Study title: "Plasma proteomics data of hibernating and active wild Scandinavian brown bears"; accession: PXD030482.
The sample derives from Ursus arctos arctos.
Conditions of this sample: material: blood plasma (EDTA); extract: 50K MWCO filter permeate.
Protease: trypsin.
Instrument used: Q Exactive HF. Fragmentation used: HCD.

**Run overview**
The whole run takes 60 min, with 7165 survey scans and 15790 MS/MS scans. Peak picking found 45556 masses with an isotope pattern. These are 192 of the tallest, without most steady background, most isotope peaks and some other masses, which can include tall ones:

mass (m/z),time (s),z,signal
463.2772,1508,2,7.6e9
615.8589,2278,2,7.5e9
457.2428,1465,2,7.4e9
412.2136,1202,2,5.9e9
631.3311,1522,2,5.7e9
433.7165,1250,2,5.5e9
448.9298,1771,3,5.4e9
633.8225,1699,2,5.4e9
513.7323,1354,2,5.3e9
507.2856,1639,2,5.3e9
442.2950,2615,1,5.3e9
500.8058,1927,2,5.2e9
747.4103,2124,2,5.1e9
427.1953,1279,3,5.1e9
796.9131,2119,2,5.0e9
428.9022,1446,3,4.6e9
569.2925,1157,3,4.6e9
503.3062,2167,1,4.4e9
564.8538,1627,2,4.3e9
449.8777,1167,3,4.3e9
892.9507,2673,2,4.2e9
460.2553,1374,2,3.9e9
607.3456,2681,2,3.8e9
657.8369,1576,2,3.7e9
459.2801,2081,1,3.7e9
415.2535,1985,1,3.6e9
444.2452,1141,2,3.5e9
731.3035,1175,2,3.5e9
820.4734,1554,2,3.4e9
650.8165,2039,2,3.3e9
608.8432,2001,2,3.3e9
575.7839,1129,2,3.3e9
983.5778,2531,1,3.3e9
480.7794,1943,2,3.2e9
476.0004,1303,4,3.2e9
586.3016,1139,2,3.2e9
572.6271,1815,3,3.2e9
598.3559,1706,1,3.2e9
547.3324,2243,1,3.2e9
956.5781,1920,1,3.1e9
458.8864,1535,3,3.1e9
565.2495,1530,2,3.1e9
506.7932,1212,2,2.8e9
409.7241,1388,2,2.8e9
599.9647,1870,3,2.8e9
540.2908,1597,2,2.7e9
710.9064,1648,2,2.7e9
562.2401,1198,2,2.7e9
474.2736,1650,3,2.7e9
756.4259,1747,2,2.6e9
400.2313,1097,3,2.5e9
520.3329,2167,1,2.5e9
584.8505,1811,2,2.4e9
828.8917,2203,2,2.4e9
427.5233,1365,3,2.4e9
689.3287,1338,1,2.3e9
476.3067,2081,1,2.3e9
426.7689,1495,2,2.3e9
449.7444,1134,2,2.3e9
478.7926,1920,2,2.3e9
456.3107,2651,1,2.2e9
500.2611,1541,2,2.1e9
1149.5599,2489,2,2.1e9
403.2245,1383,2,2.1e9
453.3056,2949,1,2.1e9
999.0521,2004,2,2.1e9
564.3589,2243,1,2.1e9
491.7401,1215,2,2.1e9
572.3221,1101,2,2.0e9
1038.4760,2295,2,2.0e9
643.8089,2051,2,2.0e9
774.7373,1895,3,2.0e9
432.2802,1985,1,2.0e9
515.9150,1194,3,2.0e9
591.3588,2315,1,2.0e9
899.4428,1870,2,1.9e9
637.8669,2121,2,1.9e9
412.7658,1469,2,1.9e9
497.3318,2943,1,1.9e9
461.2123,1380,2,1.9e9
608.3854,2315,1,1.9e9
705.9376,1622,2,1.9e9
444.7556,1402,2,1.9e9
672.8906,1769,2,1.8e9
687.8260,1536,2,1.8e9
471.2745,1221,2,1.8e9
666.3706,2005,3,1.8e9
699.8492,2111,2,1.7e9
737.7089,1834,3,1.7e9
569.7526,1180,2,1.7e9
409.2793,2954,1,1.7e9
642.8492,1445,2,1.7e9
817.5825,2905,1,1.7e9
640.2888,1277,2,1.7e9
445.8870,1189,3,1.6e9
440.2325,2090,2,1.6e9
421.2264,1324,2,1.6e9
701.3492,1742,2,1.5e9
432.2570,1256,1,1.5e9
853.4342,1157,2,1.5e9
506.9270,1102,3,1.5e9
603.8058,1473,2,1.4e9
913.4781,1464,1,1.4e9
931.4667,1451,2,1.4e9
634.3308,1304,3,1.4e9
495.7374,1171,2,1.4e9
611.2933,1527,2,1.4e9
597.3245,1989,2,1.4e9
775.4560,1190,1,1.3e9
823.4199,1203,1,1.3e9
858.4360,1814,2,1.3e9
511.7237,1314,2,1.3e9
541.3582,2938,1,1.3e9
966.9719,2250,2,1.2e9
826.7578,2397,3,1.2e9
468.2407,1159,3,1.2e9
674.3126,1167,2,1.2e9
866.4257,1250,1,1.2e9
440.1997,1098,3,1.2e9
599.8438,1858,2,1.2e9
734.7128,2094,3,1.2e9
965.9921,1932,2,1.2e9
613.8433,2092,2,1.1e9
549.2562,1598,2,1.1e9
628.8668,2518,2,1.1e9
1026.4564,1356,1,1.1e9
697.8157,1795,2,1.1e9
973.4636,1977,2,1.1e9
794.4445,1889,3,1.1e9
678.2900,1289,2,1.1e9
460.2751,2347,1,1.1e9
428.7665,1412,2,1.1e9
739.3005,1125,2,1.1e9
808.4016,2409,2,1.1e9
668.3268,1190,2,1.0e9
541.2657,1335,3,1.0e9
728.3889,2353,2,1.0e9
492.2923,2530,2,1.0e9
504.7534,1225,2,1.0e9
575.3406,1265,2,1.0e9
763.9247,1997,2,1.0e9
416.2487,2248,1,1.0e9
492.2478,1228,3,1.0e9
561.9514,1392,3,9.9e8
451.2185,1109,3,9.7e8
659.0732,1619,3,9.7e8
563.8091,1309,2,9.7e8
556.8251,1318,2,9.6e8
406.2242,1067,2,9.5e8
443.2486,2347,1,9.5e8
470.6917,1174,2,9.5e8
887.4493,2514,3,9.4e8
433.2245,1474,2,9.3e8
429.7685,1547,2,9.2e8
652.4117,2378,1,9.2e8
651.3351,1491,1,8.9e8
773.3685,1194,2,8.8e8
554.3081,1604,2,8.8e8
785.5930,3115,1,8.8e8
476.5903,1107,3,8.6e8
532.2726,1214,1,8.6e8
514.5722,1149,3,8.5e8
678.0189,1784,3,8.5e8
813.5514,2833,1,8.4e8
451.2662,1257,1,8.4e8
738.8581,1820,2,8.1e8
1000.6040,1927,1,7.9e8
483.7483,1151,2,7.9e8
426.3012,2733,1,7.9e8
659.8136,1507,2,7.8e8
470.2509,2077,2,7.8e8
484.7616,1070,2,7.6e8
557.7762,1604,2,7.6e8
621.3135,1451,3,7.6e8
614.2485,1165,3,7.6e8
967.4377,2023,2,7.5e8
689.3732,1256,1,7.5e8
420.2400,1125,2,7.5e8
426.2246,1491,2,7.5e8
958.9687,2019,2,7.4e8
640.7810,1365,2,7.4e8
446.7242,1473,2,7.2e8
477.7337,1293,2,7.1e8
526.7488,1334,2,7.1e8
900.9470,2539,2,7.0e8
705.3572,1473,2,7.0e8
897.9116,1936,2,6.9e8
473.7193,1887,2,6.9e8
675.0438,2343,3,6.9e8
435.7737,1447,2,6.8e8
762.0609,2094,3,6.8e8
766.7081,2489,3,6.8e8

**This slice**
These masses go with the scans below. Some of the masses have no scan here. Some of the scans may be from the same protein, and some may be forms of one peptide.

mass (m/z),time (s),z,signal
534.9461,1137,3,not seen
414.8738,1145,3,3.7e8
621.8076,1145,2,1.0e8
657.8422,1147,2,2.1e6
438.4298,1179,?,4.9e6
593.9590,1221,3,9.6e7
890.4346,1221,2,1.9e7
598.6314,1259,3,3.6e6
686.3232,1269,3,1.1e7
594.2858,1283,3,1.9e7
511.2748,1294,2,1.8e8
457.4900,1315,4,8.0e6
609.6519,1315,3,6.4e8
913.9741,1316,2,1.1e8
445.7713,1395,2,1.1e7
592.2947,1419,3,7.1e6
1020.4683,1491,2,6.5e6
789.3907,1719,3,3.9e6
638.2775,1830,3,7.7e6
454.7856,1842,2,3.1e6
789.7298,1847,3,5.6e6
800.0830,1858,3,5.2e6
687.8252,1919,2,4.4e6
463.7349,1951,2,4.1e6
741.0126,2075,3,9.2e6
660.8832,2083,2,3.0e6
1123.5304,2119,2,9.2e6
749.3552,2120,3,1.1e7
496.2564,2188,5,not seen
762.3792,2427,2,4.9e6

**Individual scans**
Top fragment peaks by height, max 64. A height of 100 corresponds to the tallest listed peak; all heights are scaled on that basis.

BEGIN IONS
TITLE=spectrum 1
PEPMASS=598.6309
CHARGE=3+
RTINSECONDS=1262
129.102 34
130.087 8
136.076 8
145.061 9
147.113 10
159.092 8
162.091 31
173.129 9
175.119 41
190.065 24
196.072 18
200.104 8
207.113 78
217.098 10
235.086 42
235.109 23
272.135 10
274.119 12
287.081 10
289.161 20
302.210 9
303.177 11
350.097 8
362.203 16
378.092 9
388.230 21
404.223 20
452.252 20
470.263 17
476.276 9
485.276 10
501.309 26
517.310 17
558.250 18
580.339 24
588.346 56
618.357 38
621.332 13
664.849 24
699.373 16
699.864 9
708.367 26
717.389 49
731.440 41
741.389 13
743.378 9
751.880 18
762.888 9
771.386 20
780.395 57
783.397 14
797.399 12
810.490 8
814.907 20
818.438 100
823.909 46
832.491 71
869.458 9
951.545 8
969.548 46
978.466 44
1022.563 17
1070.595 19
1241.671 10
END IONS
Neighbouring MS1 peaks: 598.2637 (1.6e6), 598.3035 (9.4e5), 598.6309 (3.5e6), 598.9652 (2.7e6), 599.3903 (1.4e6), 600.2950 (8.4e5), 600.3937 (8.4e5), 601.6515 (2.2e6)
Candidates, best first: no reliable match

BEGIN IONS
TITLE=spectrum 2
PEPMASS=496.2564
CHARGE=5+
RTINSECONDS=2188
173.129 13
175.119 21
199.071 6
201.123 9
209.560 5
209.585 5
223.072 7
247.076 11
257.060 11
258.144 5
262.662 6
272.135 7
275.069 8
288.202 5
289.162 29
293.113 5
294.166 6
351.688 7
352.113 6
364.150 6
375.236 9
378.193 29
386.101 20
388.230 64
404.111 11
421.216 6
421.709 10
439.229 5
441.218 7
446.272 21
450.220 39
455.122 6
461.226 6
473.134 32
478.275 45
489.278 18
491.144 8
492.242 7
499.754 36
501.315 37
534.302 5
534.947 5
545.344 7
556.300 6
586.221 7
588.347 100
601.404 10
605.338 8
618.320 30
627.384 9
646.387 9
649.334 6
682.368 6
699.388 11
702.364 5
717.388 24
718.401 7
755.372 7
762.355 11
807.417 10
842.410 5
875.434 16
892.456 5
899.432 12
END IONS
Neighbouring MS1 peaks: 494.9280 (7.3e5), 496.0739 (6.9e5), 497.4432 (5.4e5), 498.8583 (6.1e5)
Candidates, best first: {"KMMEEIIKYEALVGSHESNIR": "confident, 99%"}
Protein: Fibrinogen gamma chain (FGG, A0A452RFM3, Ursus americanus)
Fragment assignments: 175.12 (y1), 288.20 (y2), 489.28 (y4), 618.32 (y5), 755.37 (y6), 378.19 (y6^2+), 842.41 (y7), 421.71 (y7^2+), 899.43 (y8), 450.22 (y8^2+), 499.75 (y9^2+), 556.30 (y10^2+), 492.24 (y13^3+), 534.95 (y14^3+), 762.36 (b6), 875.43 (b7), 441.22 (y8-18^2+), 364.15 (int(YEA))

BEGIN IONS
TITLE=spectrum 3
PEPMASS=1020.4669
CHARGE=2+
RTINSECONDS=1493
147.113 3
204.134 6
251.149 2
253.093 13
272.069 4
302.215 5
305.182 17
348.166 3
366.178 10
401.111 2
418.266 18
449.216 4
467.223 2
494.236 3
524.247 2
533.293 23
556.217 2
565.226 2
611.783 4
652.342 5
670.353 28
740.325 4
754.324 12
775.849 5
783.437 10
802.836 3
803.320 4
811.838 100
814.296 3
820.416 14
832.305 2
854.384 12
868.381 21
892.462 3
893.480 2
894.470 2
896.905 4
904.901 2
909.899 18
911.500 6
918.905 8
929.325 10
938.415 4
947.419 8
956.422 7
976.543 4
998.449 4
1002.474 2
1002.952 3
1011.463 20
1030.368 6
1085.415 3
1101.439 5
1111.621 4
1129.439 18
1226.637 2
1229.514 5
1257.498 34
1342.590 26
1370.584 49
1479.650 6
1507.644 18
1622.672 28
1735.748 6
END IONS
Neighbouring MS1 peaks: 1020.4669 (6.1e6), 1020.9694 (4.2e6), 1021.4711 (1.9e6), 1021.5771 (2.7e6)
Candidates, best first: {"C(cam)Q(-nh3)EPC(cam)RDTVQIHDITGK": "leaning, 75%"}
Protein: Fibrinogen gamma chain (FGG, A0A452RFM3, Ursus americanus), if the peptide is right
Fragment assignments: 147.11 (y1), 204.13 (y2), 305.18 (y3), 418.27 (y4), 533.29 (y5), 670.35 (y6), 783.44 (y7), 911.50 (y8), 1111.62 (y10), 1226.64 (y11), 820.42 (y14^2+), 272.07 (b2), 401.11 (b3), 814.30 (b6), 929.33 (b7), 1030.37 (b8), 1129.44 (b9), 565.23 (b9^2+), 1257.50 (b10), 1370.58 (b11), 1507.64 (b12), 754.32 (b12^2+), 1622.67 (b13), 811.84 (b13^2+), 1735.75 (b14), 868.38 (b14^2+), 918.91 (b15^2+), 947.42 (b16^2+), 652.34 (y6-18), 893.48 (y8-18), 894.47 (y8-17), 556.22 (b9-18^2+), 802.84 (b13-18^2+), 803.32 (b13-17^2+), 909.90 (b15-18^2+), 938.42 (b16-18^2+), 1101.44 (a9), 1342.59 (a11), 1479.65 (a12), 1011.46 (precursor-18^2+), 251.15 (int(IH)), 253.09 (int(HD)), 366.18 (int(IHD)), 467.22 (int(HDIT)), 494.24 (int(QIHD))

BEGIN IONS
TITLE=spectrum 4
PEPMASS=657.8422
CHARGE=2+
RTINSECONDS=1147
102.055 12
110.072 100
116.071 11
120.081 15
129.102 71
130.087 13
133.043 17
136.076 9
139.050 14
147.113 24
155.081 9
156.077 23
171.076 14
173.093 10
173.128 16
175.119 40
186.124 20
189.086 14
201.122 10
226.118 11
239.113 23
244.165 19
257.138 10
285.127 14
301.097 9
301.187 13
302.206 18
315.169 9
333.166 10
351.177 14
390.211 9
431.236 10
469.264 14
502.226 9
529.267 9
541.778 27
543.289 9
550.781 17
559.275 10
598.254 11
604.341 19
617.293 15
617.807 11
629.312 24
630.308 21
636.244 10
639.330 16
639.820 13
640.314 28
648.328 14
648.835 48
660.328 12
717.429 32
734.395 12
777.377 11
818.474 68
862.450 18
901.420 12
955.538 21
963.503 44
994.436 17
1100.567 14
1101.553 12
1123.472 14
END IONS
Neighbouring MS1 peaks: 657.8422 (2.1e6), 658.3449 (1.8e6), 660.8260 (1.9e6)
Candidates, best first: {"SGNTHTLTISGAR": "confident, 99%"}
Protein: Ig-like domain-containing protein (A0A452SXG8, Ursus maritimus)
Fragment assignments: 175.12 (y1), 390.21 (y4), 604.34 (y6), 717.43 (y7), 818.47 (y8), 955.54 (y9), 598.25 (b6), 469.26 (y9-18^2+), 648.84 (precursor-18^2+), 110.07 (imm(H))

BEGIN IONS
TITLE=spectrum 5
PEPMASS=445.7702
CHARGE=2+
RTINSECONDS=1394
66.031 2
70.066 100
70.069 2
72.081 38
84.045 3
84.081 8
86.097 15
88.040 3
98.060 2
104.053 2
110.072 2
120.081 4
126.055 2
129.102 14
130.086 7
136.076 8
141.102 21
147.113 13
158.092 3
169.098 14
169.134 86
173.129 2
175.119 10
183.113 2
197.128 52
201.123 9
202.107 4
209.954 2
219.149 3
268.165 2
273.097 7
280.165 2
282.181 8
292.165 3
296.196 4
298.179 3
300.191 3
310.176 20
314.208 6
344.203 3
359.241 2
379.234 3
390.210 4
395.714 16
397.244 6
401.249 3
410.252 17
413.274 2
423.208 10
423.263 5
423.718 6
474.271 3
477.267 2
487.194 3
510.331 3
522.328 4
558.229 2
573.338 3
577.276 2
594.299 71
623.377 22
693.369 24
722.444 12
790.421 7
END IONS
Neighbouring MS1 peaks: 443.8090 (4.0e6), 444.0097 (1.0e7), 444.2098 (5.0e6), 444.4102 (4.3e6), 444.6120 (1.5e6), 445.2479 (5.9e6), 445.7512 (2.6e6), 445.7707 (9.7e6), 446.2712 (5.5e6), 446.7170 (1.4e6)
Candidates, best first: {"APVTVIYK": "confident, 99%"}
Protein: Ig-like domain-containing protein (A0A452SXG8, Ursus maritimus)
Fragment assignments: 147.11 (y1), 310.18 (y2), 423.26 (y3), 522.33 (y4), 623.38 (y5), 722.44 (y6), 410.25 (y7^2+), 169.10 (b2), 268.17 (b3), 129.10 (y1-18), 130.09 (y1-17), 292.17 (y2-18), 401.25 (y7-18^2+), 141.10 (a2), 169.13 (int(PV-28)), 173.13 (int(VT-28)), 183.11 (int(VT-18)), 197.13 (int(PV)), 201.12 (int(VT)), 280.17 (int(PVT-18)), 282.18 (int(VTV-18)), 296.20 (int(TVI-18)), 298.18 (int(PVT)), 300.19 (int(VTV)), 314.21 (int(TVI)), 397.24 (int(PVTV)), 413.27 (int(VTVI)), 477.27 (int(TVIY)), 510.33 (int(PVTVI)), 70.07 (imm(P)), 72.08 (imm(V)), 84.08 (imm(K-17)), 86.10 (imm(L/I)), 136.08 (imm(Y))

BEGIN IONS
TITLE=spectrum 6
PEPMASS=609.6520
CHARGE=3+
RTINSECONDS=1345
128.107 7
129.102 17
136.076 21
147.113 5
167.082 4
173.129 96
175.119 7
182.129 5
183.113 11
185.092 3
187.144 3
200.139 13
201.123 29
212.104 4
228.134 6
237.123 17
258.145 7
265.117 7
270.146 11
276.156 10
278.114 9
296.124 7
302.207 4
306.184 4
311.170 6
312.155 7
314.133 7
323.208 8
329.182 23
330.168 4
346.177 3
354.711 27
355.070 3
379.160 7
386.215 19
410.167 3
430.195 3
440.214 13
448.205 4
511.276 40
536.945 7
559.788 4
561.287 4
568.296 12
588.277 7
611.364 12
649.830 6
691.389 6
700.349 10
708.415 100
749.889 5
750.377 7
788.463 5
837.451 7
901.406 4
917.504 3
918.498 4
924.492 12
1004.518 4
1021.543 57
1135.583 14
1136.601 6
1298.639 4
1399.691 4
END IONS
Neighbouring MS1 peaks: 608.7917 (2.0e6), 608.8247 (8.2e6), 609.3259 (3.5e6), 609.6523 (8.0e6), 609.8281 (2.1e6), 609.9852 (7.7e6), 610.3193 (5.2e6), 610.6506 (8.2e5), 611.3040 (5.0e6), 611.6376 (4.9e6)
Candidates, best first: {"SIQVTYNPSEPPKPNR": "confident, 99%"}
Protein: Fibrinogen gamma chain (FGG, A0A452RFM3, Ursus americanus)
Fragment assignments: 175.12 (y1), 386.22 (y3), 611.36 (y5), 306.18 (y5^2+), 708.42 (y6), 354.71 (y6^2+), 837.45 (y7), 924.49 (y8), 1021.54 (y9), 511.28 (y9^2+), 1135.58 (y10), 568.30 (y10^2+), 1298.64 (y11), 649.83 (y11^2+), 1399.69 (y12), 700.35 (y12^2+), 749.89 (y13^2+), 201.12 (b2), 329.18 (b3), 691.39 (y6-17), 1004.52 (y9-17), 559.79 (y10-17^2+), 183.11 (b2-18), 311.17 (b3-18), 312.16 (b3-17), 173.13 (a2), 167.08 (int(PS-18)), 185.09 (int(PS)), 200.14 (int(QV-28)), 212.10 (int(NP)), 228.13 (int(QV)), 237.12 (int(TY-28)), 265.12 (int(TY)), 278.11 (int(YN)), 296.12 (int(PSE-18)), 314.13 (int(PSE)), 323.21 (int(PPK)), 379.16 (int(TYN)), 136.08 (imm(Y))

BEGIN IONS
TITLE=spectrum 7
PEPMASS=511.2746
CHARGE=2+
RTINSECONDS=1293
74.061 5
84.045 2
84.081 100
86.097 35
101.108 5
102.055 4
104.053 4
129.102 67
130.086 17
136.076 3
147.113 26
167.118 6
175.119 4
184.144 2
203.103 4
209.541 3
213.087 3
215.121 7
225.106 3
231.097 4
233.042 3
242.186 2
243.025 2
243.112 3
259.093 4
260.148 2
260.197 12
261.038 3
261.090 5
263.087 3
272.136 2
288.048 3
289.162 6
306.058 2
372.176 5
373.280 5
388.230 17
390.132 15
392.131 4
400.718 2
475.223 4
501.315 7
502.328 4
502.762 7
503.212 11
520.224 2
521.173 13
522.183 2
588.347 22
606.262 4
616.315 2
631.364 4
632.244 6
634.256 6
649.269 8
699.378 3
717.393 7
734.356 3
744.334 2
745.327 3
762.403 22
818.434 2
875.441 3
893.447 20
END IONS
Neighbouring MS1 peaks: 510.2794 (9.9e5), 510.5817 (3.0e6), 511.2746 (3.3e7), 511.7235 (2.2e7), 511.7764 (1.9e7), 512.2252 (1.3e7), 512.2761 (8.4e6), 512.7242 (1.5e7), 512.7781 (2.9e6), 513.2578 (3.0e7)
Candidates, best first: {"KMMEEIIK": "confident, 99%"}
Protein: Fibrinogen gamma chain (FGG, A0A452RFM3, Ursus americanus)
Fragment assignments: 147.11 (y1), 260.20 (y2), 373.28 (y3), 502.33 (y4), 631.36 (y5), 762.40 (y6), 893.45 (y7), 260.15 (b2), 520.22 (b4), 649.27 (b5), 875.44 (b7), 129.10 (y1-18), 130.09 (y1-17), 242.19 (y2-18), 243.11 (b2-17), 632.24 (b5-17), 744.33 (b6-18), 745.33 (b6-17), 101.11 (a1), 502.76 (precursor-17^2+), 372.18 (int(EEI)), 390.13 (int(MEE)), 392.13 (int(MME)), 521.17 (int(MMEE)), 84.05 (imm(E-18)), 84.08 (imm(K-17)), 86.10 (imm(L/I)), 102.06 (imm(E)), 104.05 (imm(M))

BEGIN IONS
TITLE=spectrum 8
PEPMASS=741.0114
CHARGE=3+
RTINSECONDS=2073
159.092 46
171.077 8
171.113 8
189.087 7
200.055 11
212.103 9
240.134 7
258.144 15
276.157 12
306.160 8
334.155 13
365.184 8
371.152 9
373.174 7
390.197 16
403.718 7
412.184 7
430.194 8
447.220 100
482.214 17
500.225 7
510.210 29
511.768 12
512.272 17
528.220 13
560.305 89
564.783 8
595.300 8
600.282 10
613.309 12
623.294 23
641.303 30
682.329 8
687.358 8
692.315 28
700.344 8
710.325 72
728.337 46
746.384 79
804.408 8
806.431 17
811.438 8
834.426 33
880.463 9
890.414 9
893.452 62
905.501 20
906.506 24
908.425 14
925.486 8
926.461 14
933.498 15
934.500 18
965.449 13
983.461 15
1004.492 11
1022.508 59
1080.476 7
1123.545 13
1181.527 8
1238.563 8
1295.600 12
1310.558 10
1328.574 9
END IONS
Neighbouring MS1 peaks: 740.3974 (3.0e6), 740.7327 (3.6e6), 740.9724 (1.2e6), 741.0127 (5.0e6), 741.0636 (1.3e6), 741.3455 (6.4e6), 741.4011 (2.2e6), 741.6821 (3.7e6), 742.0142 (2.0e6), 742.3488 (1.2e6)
Candidates, best first: {"EGFGHLSPTGN(deam)TEFWLGNEK": "confident, 99%"}
Protein: Fibrinogen gamma chain (FGG, A0A452RFM3, Ursus americanus)
Fragment assignments: 276.16 (y2), 390.20 (y3), 447.22 (y4), 560.31 (y5), 746.38 (y6), 893.45 (y7), 1022.51 (y8), 1123.55 (y9), 1238.56 (y10), 1295.60 (y11), 528.22 (b5), 641.30 (b6), 728.34 (b7), 983.46 (b10), 1328.57 (b13), 258.14 (y2-18), 373.17 (y3-17), 430.19 (y4-17), 365.18 (y6-17^2+), 1004.49 (y8-18), 510.21 (b5-18), 623.29 (b6-18), 710.33 (b7-18), 908.43 (b9-18), 965.45 (b10-18), 1080.48 (b11-18), 1181.53 (b12-18), 1310.56 (b13-18), 500.23 (a5), 613.31 (a6), 700.34 (a7), 171.11 (int(LG)), 306.16 (int(FW-28)), 334.16 (int(FW)), 159.09 (imm(W))

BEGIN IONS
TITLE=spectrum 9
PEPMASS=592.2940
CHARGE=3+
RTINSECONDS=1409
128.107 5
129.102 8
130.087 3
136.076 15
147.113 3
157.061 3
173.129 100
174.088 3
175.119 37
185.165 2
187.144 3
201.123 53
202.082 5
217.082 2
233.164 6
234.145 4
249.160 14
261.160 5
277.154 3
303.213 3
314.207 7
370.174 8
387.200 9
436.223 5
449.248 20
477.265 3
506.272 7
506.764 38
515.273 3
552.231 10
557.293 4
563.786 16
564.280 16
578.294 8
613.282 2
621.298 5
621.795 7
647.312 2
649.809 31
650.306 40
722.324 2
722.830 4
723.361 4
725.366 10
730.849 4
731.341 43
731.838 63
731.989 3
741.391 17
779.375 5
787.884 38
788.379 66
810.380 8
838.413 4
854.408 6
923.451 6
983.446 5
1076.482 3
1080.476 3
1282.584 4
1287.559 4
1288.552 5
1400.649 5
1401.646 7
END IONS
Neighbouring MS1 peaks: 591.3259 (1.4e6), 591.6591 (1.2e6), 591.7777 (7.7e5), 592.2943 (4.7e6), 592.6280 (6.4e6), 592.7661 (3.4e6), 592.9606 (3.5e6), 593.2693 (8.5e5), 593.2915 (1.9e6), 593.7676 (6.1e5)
Candidates, best first: {"TVIYGDNDRPSGIPDR": "confident, 99%"}
Protein: Ig-like domain-containing protein (A0A452TR62, Ursus maritimus)
Fragment assignments: 175.12 (y1), 387.20 (y3), 741.39 (y7), 449.25 (y8^2+), 506.76 (y9^2+), 563.79 (y10^2+), 621.30 (y11^2+), 649.81 (y12^2+), 731.34 (y13^2+), 787.88 (y14^2+), 201.12 (b2), 314.21 (b3), 370.17 (y3-17), 722.83 (y13-17^2+), 779.38 (y14-17^2+), 173.13 (a2), 249.16 (int(IY-28)), 277.15 (int(IY)), 136.08 (imm(Y)), 621.80 (y11^2+ isotope), 650.31 (y12^2+ isotope), 731.84 (y13^2+ isotope), 788.38 (y14^2+ isotope)
Probably co-isolated: NSEEFAAAMSK/2 at m/z 592.77, with 147.11 (y1), 202.08 (b2), 234.15 (y2), 436.22 (y4), 578.29 (y6), 725.37 (y7), 854.41 (y8), 983.45 (y9)

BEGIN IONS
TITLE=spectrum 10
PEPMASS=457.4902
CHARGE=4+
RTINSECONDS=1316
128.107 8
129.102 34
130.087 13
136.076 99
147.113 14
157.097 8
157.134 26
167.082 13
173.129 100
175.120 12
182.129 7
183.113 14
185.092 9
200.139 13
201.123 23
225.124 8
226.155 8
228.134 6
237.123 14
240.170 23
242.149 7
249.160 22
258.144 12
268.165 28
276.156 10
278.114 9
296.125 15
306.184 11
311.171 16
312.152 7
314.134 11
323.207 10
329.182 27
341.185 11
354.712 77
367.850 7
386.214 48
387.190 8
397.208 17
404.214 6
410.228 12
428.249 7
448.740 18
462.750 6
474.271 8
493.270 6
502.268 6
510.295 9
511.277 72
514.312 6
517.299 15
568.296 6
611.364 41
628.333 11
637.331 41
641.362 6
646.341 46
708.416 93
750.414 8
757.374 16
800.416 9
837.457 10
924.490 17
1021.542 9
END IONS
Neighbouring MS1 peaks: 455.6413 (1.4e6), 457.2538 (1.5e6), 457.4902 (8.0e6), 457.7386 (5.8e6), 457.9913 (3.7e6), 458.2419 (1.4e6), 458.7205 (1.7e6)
Same neutral mass as scan 6, in a different charge state and at about the same time. Recurring here: scan 6's y5^2+, y6, y6^2+, y7, y8, y9, y9^2+ and y10^2+.
Candidates, best first: {"SIQVTYNPSEPPKPNR": "confident, 99%"}
Protein: Fibrinogen gamma chain (FGG, A0A452RFM3, Ursus americanus)
Fragment assignments: 175.12 (y1), 386.21 (y3), 514.31 (y4), 611.36 (y5), 306.18 (y5^2+), 708.42 (y6), 354.71 (y6^2+), 837.46 (y7), 924.49 (y8), 462.75 (y8^2+), 1021.54 (y9), 511.28 (y9^2+), 341.19 (y9^3+), 568.30 (y10^2+), 201.12 (b2), 329.18 (b3), 428.25 (b4), 410.23 (y7-18^2+), 502.27 (y9-18^2+), 183.11 (b2-18), 311.17 (b3-18), 312.15 (b3-17), 173.13 (a2), 157.10 (int(PS-28)), 167.08 (int(PS-18)), 185.09 (int(PS)), 200.14 (int(QV-28)), 226.16 (int(PK)), 228.13 (int(QV)), 242.15 (int(IQ)), 278.11 (int(YN)), 296.13 (int(PSE-18)), 314.13 (int(PSE)), 323.21 (int(PPK)), 136.08 (imm(Y))

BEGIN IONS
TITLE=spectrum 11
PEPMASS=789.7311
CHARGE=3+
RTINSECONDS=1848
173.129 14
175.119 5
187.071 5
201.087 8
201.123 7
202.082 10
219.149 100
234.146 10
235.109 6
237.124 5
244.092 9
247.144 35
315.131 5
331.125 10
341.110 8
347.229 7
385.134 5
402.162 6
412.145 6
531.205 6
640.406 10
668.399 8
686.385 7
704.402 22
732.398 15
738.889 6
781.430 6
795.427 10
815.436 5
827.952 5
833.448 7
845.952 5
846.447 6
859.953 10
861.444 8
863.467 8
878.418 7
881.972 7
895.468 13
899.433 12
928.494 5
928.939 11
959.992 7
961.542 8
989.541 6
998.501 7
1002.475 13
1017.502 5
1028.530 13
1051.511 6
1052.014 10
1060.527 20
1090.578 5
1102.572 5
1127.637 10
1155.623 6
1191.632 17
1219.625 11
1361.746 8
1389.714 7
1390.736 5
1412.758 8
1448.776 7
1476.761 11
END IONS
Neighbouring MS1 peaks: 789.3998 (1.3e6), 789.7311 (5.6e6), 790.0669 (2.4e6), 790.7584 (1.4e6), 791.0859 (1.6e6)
Candidates, best first: {"MM(ox)EEIIKYEALVGSHESNIR picked at isotope +2": "doubtful, 25%", "M(ox)MEEIIKYEALVGSHESNIR picked at isotope +2": "doubtful, 20%"}
The site of the modification is ambiguous.
Protein: Fibrinogen gamma chain (FGG, A0A452RFM3, Ursus americanus), if the peptide is right
Fragment assignments for the leading candidate: 175.12 (y1), 899.43 (y8), 998.50 (y9)

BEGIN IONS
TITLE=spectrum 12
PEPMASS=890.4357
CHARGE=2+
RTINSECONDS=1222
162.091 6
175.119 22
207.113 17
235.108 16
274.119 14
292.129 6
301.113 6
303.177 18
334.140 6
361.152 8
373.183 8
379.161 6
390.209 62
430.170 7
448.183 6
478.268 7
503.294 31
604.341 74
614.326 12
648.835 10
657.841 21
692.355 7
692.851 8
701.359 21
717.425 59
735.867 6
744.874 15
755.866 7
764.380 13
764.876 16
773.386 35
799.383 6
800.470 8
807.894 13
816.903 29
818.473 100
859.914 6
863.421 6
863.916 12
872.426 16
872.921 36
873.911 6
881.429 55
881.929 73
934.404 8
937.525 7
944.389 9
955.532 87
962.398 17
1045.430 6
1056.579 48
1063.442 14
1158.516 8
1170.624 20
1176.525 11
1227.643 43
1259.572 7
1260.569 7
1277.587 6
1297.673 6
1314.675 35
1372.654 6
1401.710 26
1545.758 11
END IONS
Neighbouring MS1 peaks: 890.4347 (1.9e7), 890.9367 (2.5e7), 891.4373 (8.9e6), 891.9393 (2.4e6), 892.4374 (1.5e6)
Compared with scan 4, this peptide measures about 465.19 Da heavier. The peaks in common include scan 4's y1, y4, y6, y7, y8 and y9. Shifted by that mass: that scan's b6 to 1063.44 (b11 here).
Candidates, best first: {"FSGSSSGNTHTLTISGAR": "confident, 99%"}
Protein: Ig-like domain-containing protein (A0A452SXG8, Ursus maritimus)
Fragment assignments: 175.12 (y1), 303.18 (y3), 390.21 (y4), 503.29 (y5), 604.34 (y6), 717.43 (y7), 818.47 (y8), 955.53 (y9), 478.27 (y9^2+), 1056.58 (y10), 1170.62 (y11), 1227.64 (y12), 614.33 (y12^2+), 1314.68 (y13), 657.84 (y13^2+), 1401.71 (y14), 701.36 (y14^2+), 744.87 (y15^2+), 1545.76 (y16), 773.39 (y16^2+), 816.90 (y17^2+), 235.11 (b2), 292.13 (b3), 379.16 (b4), 962.40 (b10), 1063.44 (b11), 1176.53 (b12), 1277.59 (b13), 373.18 (y4-17), 800.47 (y8-18), 937.53 (y9-18), 648.84 (y13-18^2+), 692.36 (y14-18^2+), 692.85 (y14-17^2+), 735.87 (y15-18^2+), 764.38 (y16-18^2+), 764.88 (y16-17^2+), 807.89 (y17-18^2+), 274.12 (b3-18), 361.15 (b4-18), 448.18 (b5-18), 944.39 (b10-18), 1045.43 (b11-18), 1158.52 (b12-18), 1259.57 (b13-18), 1372.65 (b14-18), 207.11 (a2), 934.40 (a10), 881.43 (precursor-18^2+), 881.93 (precursor-17^2+), 1260.57 (b13-18 isotope)

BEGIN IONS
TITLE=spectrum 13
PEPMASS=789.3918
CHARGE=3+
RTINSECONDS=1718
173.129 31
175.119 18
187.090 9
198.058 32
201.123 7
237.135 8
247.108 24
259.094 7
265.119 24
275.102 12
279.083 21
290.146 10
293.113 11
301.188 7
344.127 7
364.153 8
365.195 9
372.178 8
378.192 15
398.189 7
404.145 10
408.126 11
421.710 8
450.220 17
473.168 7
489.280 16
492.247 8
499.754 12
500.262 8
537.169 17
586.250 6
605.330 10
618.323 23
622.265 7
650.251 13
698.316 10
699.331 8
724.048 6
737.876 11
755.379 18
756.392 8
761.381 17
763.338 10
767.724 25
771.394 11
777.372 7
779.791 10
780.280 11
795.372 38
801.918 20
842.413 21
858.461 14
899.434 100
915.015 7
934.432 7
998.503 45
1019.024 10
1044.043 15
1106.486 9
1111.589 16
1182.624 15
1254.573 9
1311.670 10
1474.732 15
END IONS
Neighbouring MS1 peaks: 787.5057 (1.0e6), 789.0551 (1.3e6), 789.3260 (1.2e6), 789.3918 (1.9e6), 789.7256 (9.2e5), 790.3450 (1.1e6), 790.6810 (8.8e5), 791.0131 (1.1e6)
Candidates, best first: {"MM(ox)EEIIKYEALVGSHESNIR picked at isotope +1": "tentative, 50%", "M(ox)MEEIIKYEALVGSHESNIR picked at isotope +1": "tentative, 50%"}
The site of the modification is ambiguous.
Protein: Fibrinogen gamma chain (FGG, A0A452RFM3, Ursus americanus)
Fragment assignments for the leading candidate: 175.12 (y1), 489.28 (y4), 618.32 (y5), 755.38 (y6), 378.19 (y6^2+), 842.41 (y7), 421.71 (y7^2+), 899.43 (y8), 450.22 (y8^2+), 998.50 (y9), 499.75 (y9^2+), 1111.59 (y10), 1182.62 (y11), 1311.67 (y12), 1474.73 (y13), 737.88 (y13^2+), 801.92 (y14^2+), 858.46 (y15^2+), 1044.04 (y18^2+), 279.08 (b2), 408.13 (b3), 537.17 (b4), 650.25 (b5), 763.34 (b6), 1254.57 (b10), 344.13 (b3-64), 473.17 (b4-64), 767.72 (precursor-64^3+), 259.09 (int(EE)), 265.12 (int(YE-28)), 275.10 (int(YE-18)), 293.11 (int(YE)), 364.15 (int(YEA)), 372.18 (int(EEI)), 492.25 (int(KYEA))

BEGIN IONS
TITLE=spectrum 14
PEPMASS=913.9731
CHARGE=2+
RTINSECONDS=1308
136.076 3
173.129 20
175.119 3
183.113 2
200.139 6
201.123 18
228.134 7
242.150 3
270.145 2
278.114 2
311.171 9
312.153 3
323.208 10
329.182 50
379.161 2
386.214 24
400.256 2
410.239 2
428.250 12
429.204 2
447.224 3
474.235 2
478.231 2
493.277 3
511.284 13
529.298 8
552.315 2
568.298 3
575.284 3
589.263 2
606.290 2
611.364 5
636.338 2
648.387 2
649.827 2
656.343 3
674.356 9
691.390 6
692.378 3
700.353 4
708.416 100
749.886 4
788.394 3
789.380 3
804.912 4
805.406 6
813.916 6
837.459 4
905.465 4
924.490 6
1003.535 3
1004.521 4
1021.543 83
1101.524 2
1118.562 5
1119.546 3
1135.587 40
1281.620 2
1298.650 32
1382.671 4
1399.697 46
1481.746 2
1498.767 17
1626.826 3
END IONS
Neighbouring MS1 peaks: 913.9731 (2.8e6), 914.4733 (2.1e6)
Same neutral mass as scan 10, in a different charge state and at about the same time. The peaks in common include that scan's y1, y3, y5, y6, y7, y8, y9 and y10^2+.
Candidates, best first: {"SIQVTYNPSEPPKPNR": "confident, 99%"}
Protein: Fibrinogen gamma chain (FGG, A0A452RFM3, Ursus americanus)
Fragment assignments: 175.12 (y1), 386.21 (y3), 611.36 (y5), 708.42 (y6), 837.46 (y7), 924.49 (y8), 1021.54 (y9), 1135.59 (y10), 568.30 (y10^2+), 1298.65 (y11), 649.83 (y11^2+), 1399.70 (y12), 700.35 (y12^2+), 1498.77 (y13), 749.89 (y13^2+), 1626.83 (y14), 813.92 (y14^2+), 201.12 (b2), 329.18 (b3), 428.25 (b4), 529.30 (b5), 691.39 (y6-17), 1003.54 (y9-18), 1004.52 (y9-17), 1118.56 (y10-17), 1281.62 (y11-17), 1382.67 (y12-17), 1481.75 (y13-17), 804.91 (y14-18^2+), 805.41 (y14-17^2+), 183.11 (b2-18), 311.17 (b3-18), 312.15 (b3-17), 410.24 (b4-18), 674.36 (b6-18), 788.39 (b7-18), 789.38 (b7-17), 1101.52 (b10-18), 173.13 (a2), 400.26 (a4), 905.47 (precursor-17^2+), 200.14 (int(QV-28)), 228.13 (int(QV)), 242.15 (int(IQ)), 278.11 (int(YN)), 323.21 (int(PPK)), 379.16 (int(TYN)), 478.23 (int(VTYN)), 636.34 (int(PSEPPK)), 136.08 (imm(Y))

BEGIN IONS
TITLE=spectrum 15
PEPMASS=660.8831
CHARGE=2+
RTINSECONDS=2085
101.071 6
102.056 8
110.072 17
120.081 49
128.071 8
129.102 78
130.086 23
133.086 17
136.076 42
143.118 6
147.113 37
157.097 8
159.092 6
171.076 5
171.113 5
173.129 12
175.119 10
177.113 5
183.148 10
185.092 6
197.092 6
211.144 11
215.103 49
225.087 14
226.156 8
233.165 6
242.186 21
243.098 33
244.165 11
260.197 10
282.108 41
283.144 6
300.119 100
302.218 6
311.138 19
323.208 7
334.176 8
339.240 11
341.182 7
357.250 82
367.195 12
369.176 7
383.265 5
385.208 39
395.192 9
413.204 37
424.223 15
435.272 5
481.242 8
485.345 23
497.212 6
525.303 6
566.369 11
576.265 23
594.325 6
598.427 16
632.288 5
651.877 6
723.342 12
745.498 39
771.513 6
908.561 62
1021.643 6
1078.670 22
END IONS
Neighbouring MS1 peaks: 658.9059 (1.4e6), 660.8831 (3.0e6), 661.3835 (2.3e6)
Candidates, best first: {"(+26)-ESGLYFLKPLK": "fairly confident, 90%"}
Protein: Fibrinogen gamma chain (FGG, A0A452RFM3, Ursus americanus)
Fragment assignments: 147.11 (y1), 260.20 (y2), 357.25 (y3), 485.35 (y4), 598.43 (y5), 745.50 (y6), 908.56 (y7), 1021.64 (y8), 1078.67 (y9), 243.10 (b2), 300.12 (b3), 413.20 (b4), 576.27 (b5), 723.34 (b6), 129.10 (y1-18), 130.09 (y1-17), 242.19 (y2-18), 339.24 (y3-18), 225.09 (b2-18), 282.11 (b3-18), 395.19 (b4-18), 128.07 (a1), 215.10 (a2), 385.21 (a4), 651.88 (precursor-18^2+), 143.12 (int(GL-28)), 171.11 (int(GL)), 183.15 (int(PL-28)), 211.14 (int(PL)), 226.16 (int(KP)), 283.14 (int(YF-28)), 311.14 (int(YF)), 334.18 (int(GLY)), 424.22 (int(LYF)), 481.24 (int(GLYF)), 102.06 (imm(E)), 120.08 (imm(F)), 136.08 (imm(Y))

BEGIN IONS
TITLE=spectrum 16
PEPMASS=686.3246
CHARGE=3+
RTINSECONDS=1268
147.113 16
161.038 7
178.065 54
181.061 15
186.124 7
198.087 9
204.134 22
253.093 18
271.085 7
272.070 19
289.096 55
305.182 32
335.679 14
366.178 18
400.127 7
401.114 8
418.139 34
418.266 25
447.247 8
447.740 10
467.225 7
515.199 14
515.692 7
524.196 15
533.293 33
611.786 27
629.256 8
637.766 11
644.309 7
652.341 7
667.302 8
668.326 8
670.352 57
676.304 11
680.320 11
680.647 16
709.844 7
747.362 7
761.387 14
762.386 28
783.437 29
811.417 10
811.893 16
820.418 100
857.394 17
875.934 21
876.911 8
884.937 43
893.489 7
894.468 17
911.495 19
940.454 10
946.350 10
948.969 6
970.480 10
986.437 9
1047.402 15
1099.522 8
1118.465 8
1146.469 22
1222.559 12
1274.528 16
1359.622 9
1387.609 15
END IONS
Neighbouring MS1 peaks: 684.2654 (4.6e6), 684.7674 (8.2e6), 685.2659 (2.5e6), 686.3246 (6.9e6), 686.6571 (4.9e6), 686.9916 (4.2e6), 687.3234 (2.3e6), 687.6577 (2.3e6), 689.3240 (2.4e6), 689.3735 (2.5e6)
Candidates, best first: {"C(cam)QEPC(cam)RDTVQIHDITGK": "confident, 99%"}
Protein: Fibrinogen gamma chain (FGG, A0A452RFM3, Ursus americanus)
Fragment assignments: 147.11 (y1), 204.13 (y2), 305.18 (y3), 418.27 (y4), 533.29 (y5), 670.35 (y6), 335.68 (y6^2+), 783.44 (y7), 911.50 (y8), 820.42 (y14^2+), 884.94 (y15^2+), 948.97 (y16^2+), 289.10 (b2), 418.14 (b3), 946.35 (b7), 1047.40 (b8), 1146.47 (b9), 1274.53 (b10), 637.77 (b10^2+), 1387.61 (b11), 186.12 (y2-18), 652.34 (y6-18), 893.49 (y8-18), 894.47 (y8-17), 447.25 (y8-18^2+), 447.74 (y8-17^2+), 811.42 (y14-18^2+), 875.93 (y15-18^2+), 940.45 (y16-17^2+), 271.09 (b2-18), 272.07 (b2-17), 400.13 (b3-18), 401.11 (b3-17), 515.69 (b8-17^2+), 629.26 (b10-17^2+), 1118.47 (a9), 1359.62 (a11), 680.32 (precursor-18^3+), 680.65 (precursor-17^3+), 253.09 (int(HD)), 366.18 (int(IHD)), 467.23 (int(HDIT))

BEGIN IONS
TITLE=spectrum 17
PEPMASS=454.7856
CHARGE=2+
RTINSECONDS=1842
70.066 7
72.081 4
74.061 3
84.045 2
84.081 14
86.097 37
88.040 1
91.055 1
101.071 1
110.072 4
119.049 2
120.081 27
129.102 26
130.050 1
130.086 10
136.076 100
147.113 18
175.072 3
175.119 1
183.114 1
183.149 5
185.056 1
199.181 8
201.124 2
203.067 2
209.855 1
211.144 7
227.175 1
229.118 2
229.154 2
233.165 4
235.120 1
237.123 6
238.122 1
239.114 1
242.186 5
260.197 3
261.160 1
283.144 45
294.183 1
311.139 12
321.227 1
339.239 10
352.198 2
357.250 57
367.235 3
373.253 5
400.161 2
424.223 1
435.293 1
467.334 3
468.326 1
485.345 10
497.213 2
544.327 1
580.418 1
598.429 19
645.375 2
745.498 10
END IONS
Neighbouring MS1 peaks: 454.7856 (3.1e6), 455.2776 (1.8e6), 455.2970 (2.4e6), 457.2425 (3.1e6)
Compared with scan 15, the neutral mass is about 412.20 Da lighter. The peaks in common include scan 15's y1, y2, y3, y4, y5 and y6. Moved by the same mass: scan 15's b6 to 311.14 (b2 here).
Candidates, best first: {"YFLKPLK": "confident, 99%"}
Protein: Fibrinogen gamma chain (FGG, A0A452RFM3, Ursus americanus)
Fragment assignments: 147.11 (y1), 260.20 (y2), 357.25 (y3), 485.35 (y4), 598.43 (y5), 745.50 (y6), 373.25 (y6^2+), 311.14 (b2), 424.22 (b3), 129.10 (y1-18), 130.09 (y1-17), 242.19 (y2-18), 339.24 (y3-18), 467.33 (y4-18), 283.14 (a2), 183.15 (int(PL-28)), 211.14 (int(PL)), 233.17 (int(FL-28)), 261.16 (int(FL)), 70.07 (imm(P)), 84.08 (imm(K-17)), 86.10 (imm(L/I)), 120.08 (imm(F)), 136.08 (imm(Y))

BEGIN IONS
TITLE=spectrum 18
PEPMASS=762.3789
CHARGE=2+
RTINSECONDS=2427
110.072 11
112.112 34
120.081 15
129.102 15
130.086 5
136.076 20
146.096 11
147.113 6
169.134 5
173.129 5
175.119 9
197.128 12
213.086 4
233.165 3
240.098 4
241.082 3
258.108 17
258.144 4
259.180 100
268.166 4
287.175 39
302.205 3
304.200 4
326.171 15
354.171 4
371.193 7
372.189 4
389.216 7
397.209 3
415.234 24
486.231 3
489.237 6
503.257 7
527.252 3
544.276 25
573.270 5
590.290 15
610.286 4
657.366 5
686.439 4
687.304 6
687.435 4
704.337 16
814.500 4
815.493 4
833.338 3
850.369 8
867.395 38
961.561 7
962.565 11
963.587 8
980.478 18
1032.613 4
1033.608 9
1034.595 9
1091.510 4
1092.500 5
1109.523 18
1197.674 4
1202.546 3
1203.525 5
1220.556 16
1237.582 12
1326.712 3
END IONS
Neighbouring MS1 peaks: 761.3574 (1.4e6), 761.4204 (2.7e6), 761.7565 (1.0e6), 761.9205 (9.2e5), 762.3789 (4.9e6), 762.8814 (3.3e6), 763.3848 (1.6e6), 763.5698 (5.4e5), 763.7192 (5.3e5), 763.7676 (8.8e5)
Candidates, best first: {"(+26)-FLQEIYNSNNQK": "fairly confident, 85%"}
Protein: Fibrinogen gamma chain (FGG, A0A452RFM3, Ursus americanus)
Fragment assignments: 147.11 (y1), 389.22 (y3), 503.26 (y4), 590.29 (y5), 704.34 (y6), 867.40 (y7), 980.48 (y8), 1109.52 (y9), 1237.58 (y10), 287.18 (b2), 415.23 (b3), 544.28 (b4), 657.37 (b5), 129.10 (y1-18), 130.09 (y1-17), 258.14 (y2-17), 372.19 (y3-17), 486.23 (y4-17), 687.30 (y6-17), 850.37 (y7-17), 1091.51 (y9-18), 1092.50 (y9-17), 1220.56 (y10-17), 610.29 (y10-18^2+), 527.25 (b4-17), 146.10 (a1), 259.18 (a2), 240.10 (int(QE-18)), 258.11 (int(QE)), 371.19 (int(LQE)), 120.08 (imm(F)), 136.08 (imm(Y))

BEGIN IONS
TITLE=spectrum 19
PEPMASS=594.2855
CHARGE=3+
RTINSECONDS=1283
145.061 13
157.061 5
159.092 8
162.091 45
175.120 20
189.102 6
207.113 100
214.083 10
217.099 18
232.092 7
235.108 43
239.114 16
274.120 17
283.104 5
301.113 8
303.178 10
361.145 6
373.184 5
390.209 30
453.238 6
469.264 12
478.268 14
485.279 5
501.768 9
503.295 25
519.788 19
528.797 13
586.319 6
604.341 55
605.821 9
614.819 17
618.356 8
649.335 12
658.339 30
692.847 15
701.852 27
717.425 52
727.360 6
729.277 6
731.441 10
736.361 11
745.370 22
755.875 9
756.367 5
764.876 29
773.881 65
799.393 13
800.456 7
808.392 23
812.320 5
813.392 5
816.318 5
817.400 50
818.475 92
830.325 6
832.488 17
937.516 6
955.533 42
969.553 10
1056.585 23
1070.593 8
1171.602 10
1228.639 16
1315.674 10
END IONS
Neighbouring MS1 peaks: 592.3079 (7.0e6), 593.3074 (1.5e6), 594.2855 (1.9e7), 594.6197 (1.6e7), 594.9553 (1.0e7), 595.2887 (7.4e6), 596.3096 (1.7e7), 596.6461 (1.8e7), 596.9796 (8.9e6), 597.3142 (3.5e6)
Relative to scan 12, the neutral mass is about 0.98 Da heavier. Recurring here: scan 12's y4, y5, y6, y7, y8, y9, y9^2+ and y10. Moved by the same mass, divided by the ion's charge: scan 12's y11 to 1171.60, y12 to 1228.64, y12^2+ to 614.82, y13 to 1315.67, y13^2+ to 658.34.
Candidates, best first: {"FSGSSSGN(deam)THTLTISGAR": "confident, 99%"}
Protein: Ig-like domain-containing protein (A0A452SXG8, Ursus maritimus)
Fragment assignments: 175.12 (y1), 303.18 (y3), 390.21 (y4), 503.30 (y5), 604.34 (y6), 717.43 (y7), 818.48 (y8), 955.53 (y9), 478.27 (y9^2+), 1056.59 (y10), 528.80 (y10^2+), 1171.60 (y11), 1228.64 (y12), 614.82 (y12^2+), 1315.67 (y13), 658.34 (y13^2+), 701.85 (y14^2+), 745.37 (y15^2+), 773.88 (y16^2+), 817.40 (y17^2+), 235.11 (b2), 373.18 (y4-17), 485.28 (y5-18), 800.46 (y8-18), 937.52 (y9-18), 469.26 (y9-18^2+), 519.79 (y10-18^2+), 605.82 (y12-18^2+), 649.34 (y13-18^2+), 692.85 (y14-18^2+), 736.36 (y15-18^2+), 764.88 (y16-18^2+), 808.39 (y17-18^2+), 217.10 (b2-18), 274.12 (b3-18), 361.15 (b4-18), 207.11 (a2), 145.06 (int(SG)), 214.08 (int(SGS-18)), 232.09 (int(SGS)), 239.11 (int(TH))

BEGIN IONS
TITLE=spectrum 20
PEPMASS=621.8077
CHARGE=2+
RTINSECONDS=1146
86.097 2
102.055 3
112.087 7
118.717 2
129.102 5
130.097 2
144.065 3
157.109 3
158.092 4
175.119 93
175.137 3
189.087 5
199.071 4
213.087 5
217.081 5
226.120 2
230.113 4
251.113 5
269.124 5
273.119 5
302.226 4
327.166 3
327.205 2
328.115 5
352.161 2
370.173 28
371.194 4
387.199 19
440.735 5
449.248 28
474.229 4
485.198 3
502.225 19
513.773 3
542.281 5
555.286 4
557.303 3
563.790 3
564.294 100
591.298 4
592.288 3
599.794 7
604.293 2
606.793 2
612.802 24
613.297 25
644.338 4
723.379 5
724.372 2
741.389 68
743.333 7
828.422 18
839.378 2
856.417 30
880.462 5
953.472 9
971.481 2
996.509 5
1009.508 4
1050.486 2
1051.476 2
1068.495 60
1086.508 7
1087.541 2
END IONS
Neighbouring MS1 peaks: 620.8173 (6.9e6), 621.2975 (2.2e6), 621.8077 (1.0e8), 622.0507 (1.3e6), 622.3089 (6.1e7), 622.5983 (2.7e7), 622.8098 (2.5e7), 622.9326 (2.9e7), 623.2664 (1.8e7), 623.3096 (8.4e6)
Candidates, best first: {"DTERPSGIPDR": "confident, 99%"}
Protein: Ig-like domain-containing protein (A0A452SXG8, Ursus maritimus) (or a close relative)
Fragment assignments: 175.12 (y1), 387.20 (y3), 557.30 (y5), 644.34 (y6), 741.39 (y7), 371.19 (y7^2+), 449.25 (y8^2+), 513.77 (y9^2+), 564.29 (y10^2+), 217.08 (b2), 502.23 (b4), 743.33 (b7), 856.42 (b8), 953.47 (b9), 1068.50 (b10), 157.11 (y1-18), 158.09 (y1-17), 273.12 (y2-17), 370.17 (y3-17), 723.38 (y7-18), 880.46 (y8-17), 440.74 (y8-17^2+), 1009.51 (y9-17), 555.29 (y10-18^2+), 199.07 (b2-18), 328.12 (b3-18), 485.20 (b4-17), 1050.49 (b10-18), 1051.48 (b10-17), 189.09 (a2), 474.23 (a4), 828.42 (a8), 612.80 (precursor-18^2+), 613.30 (precursor-17^2+), 213.09 (int(PD)), 86.10 (imm(L/I)), 102.06 (imm(E)), 112.09 (imm(R-17))

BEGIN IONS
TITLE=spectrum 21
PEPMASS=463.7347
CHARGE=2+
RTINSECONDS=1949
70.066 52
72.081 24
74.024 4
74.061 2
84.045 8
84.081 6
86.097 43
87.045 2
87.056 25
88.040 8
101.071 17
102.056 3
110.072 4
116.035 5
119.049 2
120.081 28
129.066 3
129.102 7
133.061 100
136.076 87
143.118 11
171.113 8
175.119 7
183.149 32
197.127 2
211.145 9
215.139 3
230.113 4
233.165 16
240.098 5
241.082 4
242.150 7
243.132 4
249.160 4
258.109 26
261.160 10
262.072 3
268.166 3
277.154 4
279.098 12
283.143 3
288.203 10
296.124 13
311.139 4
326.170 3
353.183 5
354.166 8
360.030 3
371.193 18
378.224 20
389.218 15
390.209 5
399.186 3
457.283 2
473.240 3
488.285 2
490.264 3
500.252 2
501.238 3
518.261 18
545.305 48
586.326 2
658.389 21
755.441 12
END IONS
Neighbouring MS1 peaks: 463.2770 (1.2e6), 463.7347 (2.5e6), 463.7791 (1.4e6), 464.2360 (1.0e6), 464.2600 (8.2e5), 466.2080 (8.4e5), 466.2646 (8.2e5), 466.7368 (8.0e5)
Candidates, best first: {"FLQEIYN": "fairly confident, 95%"}
Protein: Fibrinogen gamma chain (FGG, A0A452RFM3, Ursus americanus)
Fragment assignments: 133.06 (y1), 296.12 (y2), 261.16 (b2), 389.22 (b3), 518.26 (b4), 116.04 (y1-17), 279.10 (y2-17), 500.25 (b4-18), 501.24 (b4-17), 233.17 (a2), 490.26 (a4), 215.14 (int(EI-28)), 230.11 (int(QE-28)), 240.10 (int(QE-18)), 242.15 (int(LQ)), 243.13 (int(EI)), 249.16 (int(IY-28)), 258.11 (int(QE)), 277.15 (int(IY)), 353.18 (int(LQE-18)), 371.19 (int(LQE)), 84.05 (imm(E-18)), 86.10 (imm(L/I)), 87.06 (imm(N)), 101.07 (imm(Q)), 102.06 (imm(E)), 120.08 (imm(F)), 136.08 (imm(Y))

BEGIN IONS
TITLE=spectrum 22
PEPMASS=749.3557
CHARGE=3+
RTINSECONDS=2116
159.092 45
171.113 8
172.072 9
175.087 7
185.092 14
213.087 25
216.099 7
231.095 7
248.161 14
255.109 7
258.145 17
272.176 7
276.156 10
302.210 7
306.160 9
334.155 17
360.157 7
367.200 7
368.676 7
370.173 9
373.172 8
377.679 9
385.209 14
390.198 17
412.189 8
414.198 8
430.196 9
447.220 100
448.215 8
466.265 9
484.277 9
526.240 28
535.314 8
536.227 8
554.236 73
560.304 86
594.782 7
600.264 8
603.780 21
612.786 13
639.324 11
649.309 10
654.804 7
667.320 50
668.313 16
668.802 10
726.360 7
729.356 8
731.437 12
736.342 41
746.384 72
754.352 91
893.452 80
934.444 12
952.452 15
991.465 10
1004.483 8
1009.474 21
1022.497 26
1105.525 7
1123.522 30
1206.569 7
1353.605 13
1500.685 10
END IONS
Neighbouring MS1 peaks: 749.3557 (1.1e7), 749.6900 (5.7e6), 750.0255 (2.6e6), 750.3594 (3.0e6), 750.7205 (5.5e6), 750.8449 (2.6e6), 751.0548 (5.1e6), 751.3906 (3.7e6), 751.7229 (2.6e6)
Compared with scan 8, the neutral mass is about 25.03 Da heavier. Shared peaks include that scan's y2, y3, y4, y5, y6, y7 and y8. Moved by the same mass: that scan's b13 to 1353.61.
Candidates, best first: {"(+26)-EGFGHLSPTGNTEFWLGNEK": "fairly confident, 90%"}
Protein: Fibrinogen gamma chain (FGG, A0A452RFM3, Ursus americanus)
Fragment assignments: 276.16 (y2), 390.20 (y3), 447.22 (y4), 560.30 (y5), 746.38 (y6), 893.45 (y7), 1022.50 (y8), 213.09 (b2), 360.16 (b3), 554.24 (b5), 667.32 (b6), 754.35 (b7), 377.68 (b7^2+), 952.45 (b9), 1009.47 (b10), 1123.52 (b11), 612.79 (b12^2+), 1353.61 (b13), 1500.69 (b14), 258.15 (y2-18), 373.17 (y3-17), 430.20 (y4-17), 729.36 (y6-17), 1004.48 (y8-18), 536.23 (b5-18), 649.31 (b6-18), 736.34 (b7-18), 368.68 (b7-18^2+), 934.44 (b9-18), 991.47 (b10-18), 603.78 (b12-18^2+), 185.09 (a2), 526.24 (a5), 639.32 (a6), 726.36 (a7), 171.11 (int(LG)), 172.07 (int(GN)), 216.10 (int(NT)), 306.16 (int(FW-28)), 334.16 (int(FW)), 370.17 (int(PTGN)), 414.20 (int(LGNE)), 600.26 (int(PTGNTE)), 159.09 (imm(W))

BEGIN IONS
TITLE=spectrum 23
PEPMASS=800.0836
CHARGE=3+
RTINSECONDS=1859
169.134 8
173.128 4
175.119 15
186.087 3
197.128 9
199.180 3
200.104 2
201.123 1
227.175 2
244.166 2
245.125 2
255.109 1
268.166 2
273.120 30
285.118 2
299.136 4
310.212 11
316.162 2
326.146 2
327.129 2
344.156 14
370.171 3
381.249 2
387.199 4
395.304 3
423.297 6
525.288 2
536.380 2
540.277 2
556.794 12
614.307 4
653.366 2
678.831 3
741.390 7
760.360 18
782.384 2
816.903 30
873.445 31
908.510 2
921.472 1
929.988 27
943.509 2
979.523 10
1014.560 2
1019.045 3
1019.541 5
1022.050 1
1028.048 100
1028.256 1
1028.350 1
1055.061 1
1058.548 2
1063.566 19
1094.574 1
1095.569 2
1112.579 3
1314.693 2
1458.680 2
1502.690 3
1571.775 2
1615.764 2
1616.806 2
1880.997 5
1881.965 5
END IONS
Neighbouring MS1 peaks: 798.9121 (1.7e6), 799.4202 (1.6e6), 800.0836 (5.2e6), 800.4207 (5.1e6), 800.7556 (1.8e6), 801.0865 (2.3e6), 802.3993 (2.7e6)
Candidates, best first: {"(fo)-AGQAPVTVIYKDTERPSGIPDR": "doubtful, 30%"}
Protein: Ig-like domain-containing protein (A0A452SXG8, Ursus maritimus) (or a close relative), if the peptide is right
Fragment assignments: 175.12 (y1), 387.20 (y3), 741.39 (y7), 1022.05 (y18^2+), 285.12 (b3), 921.47 (b17^2+), 1055.06 (b20^2+), 1112.58 (b21^2+), 273.12 (y2-17), 370.17 (y3-17), 540.28 (y5-17)

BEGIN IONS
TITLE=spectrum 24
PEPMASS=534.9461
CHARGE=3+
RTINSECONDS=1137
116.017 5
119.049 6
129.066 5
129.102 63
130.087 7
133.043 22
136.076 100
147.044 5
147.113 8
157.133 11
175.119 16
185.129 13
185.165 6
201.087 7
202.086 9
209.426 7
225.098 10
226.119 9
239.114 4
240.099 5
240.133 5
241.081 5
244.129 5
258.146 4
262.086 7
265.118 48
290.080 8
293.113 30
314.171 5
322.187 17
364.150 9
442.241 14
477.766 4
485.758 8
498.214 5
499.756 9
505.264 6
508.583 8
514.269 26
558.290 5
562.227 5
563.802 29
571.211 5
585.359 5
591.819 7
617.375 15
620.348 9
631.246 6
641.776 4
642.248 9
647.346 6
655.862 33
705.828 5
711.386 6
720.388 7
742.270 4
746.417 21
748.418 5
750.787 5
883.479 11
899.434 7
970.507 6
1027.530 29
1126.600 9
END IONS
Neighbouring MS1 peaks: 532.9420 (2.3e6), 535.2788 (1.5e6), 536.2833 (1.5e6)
Candidates, best first: unidentified

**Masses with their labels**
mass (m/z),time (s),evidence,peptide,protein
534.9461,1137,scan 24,not assigned,-
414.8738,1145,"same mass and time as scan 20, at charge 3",DTERPSGIPDR,Ig-like domain-containing protein (A0A452SXG8) (or a close relative)
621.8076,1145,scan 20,DTERPSGIPDR,Ig-like domain-containing protein (A0A452SXG8) (or a close relative)
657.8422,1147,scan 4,SGNTHTLTISGAR,Ig-like domain-containing protein (A0A452SXG8)
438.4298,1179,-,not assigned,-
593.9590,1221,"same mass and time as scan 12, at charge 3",FSGSSSGNTHTLTISGAR,Ig-like domain-containing protein (A0A452SXG8)
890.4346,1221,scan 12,FSGSSSGNTHTLTISGAR,Ig-like domain-containing protein (A0A452SXG8)
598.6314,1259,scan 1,not assigned,-
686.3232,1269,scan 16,C(cam)QEPC(cam)RDTVQIHDITGK,FGG
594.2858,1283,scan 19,FSGSSSGN(deam)THTLTISGAR,Ig-like domain-containing protein (A0A452SXG8)
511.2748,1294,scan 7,KMMEEIIK,FGG
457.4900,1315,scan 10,SIQVTYNPSEPPKPNR,FGG
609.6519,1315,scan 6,SIQVTYNPSEPPKPNR,FGG
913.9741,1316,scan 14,SIQVTYNPSEPPKPNR,FGG
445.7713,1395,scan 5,APVTVIYK,Ig-like domain-containing protein (A0A452SXG8)
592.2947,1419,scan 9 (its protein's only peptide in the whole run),TVIYGDNDRPSGIPDR,Ig-like domain-containing protein (A0A452TR62) (rests on one peptide)
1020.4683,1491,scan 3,C(cam)Q(-nh3)EPC(cam)RDTVQIHDITGK (uncertain),"FGG, if the peptide is right"
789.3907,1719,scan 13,MM(ox)EEIIKYEALVGSHESNIR picked at isotope +1 (site uncertain),FGG
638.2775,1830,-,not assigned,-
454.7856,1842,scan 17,YFLKPLK,FGG
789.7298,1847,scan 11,MM(ox)EEIIKYEALVGSHESNIR picked at isotope +2 (only a guess),"FGG, if the peptide is right"
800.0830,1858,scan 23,(fo)-AGQAPVTVIYKDTERPSGIPDR (only a guess),"Ig-like domain-containing protein (A0A452SXG8) (or a close relative), if the peptide is right"
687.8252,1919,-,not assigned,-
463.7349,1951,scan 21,FLQEIYN,FGG
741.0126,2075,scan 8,EGFGHLSPTGN(deam)TEFWLGNEK,FGG
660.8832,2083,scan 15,(+26)-ESGLYFLKPLK,FGG
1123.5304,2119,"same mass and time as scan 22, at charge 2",(+26)-EGFGHLSPTGNTEFWLGNEK,FGG
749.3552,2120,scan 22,(+26)-EGFGHLSPTGNTEFWLGNEK,FGG
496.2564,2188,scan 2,KMMEEIIKYEALVGSHESNIR,FGG
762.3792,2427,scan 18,(+26)-FLQEIYNSNNQK,FGG

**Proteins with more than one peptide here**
- Scans 2, 6, 7, 8, 10, 13, 14, 15, 16, 17, 18, 21 and 22: 10 peptides of Fibrinogen gamma chain (FGG, A0A452RFM3, Ursus americanus). These scans cover residues 89-104, 114-146, 161-177, 189-199 and 239-258 of its 437 residues. Scans 3 and 11 may belong here too.
- Scans 4, 5, 12, 19 and 20: 4 peptides of Ig-like domain-containing protein (A0A452SXG8, Ursus maritimus). These scans cover residues 61-97 of its 194 residues. 1 of the peptides could also come from a close relative. Scan 23 may belong here too.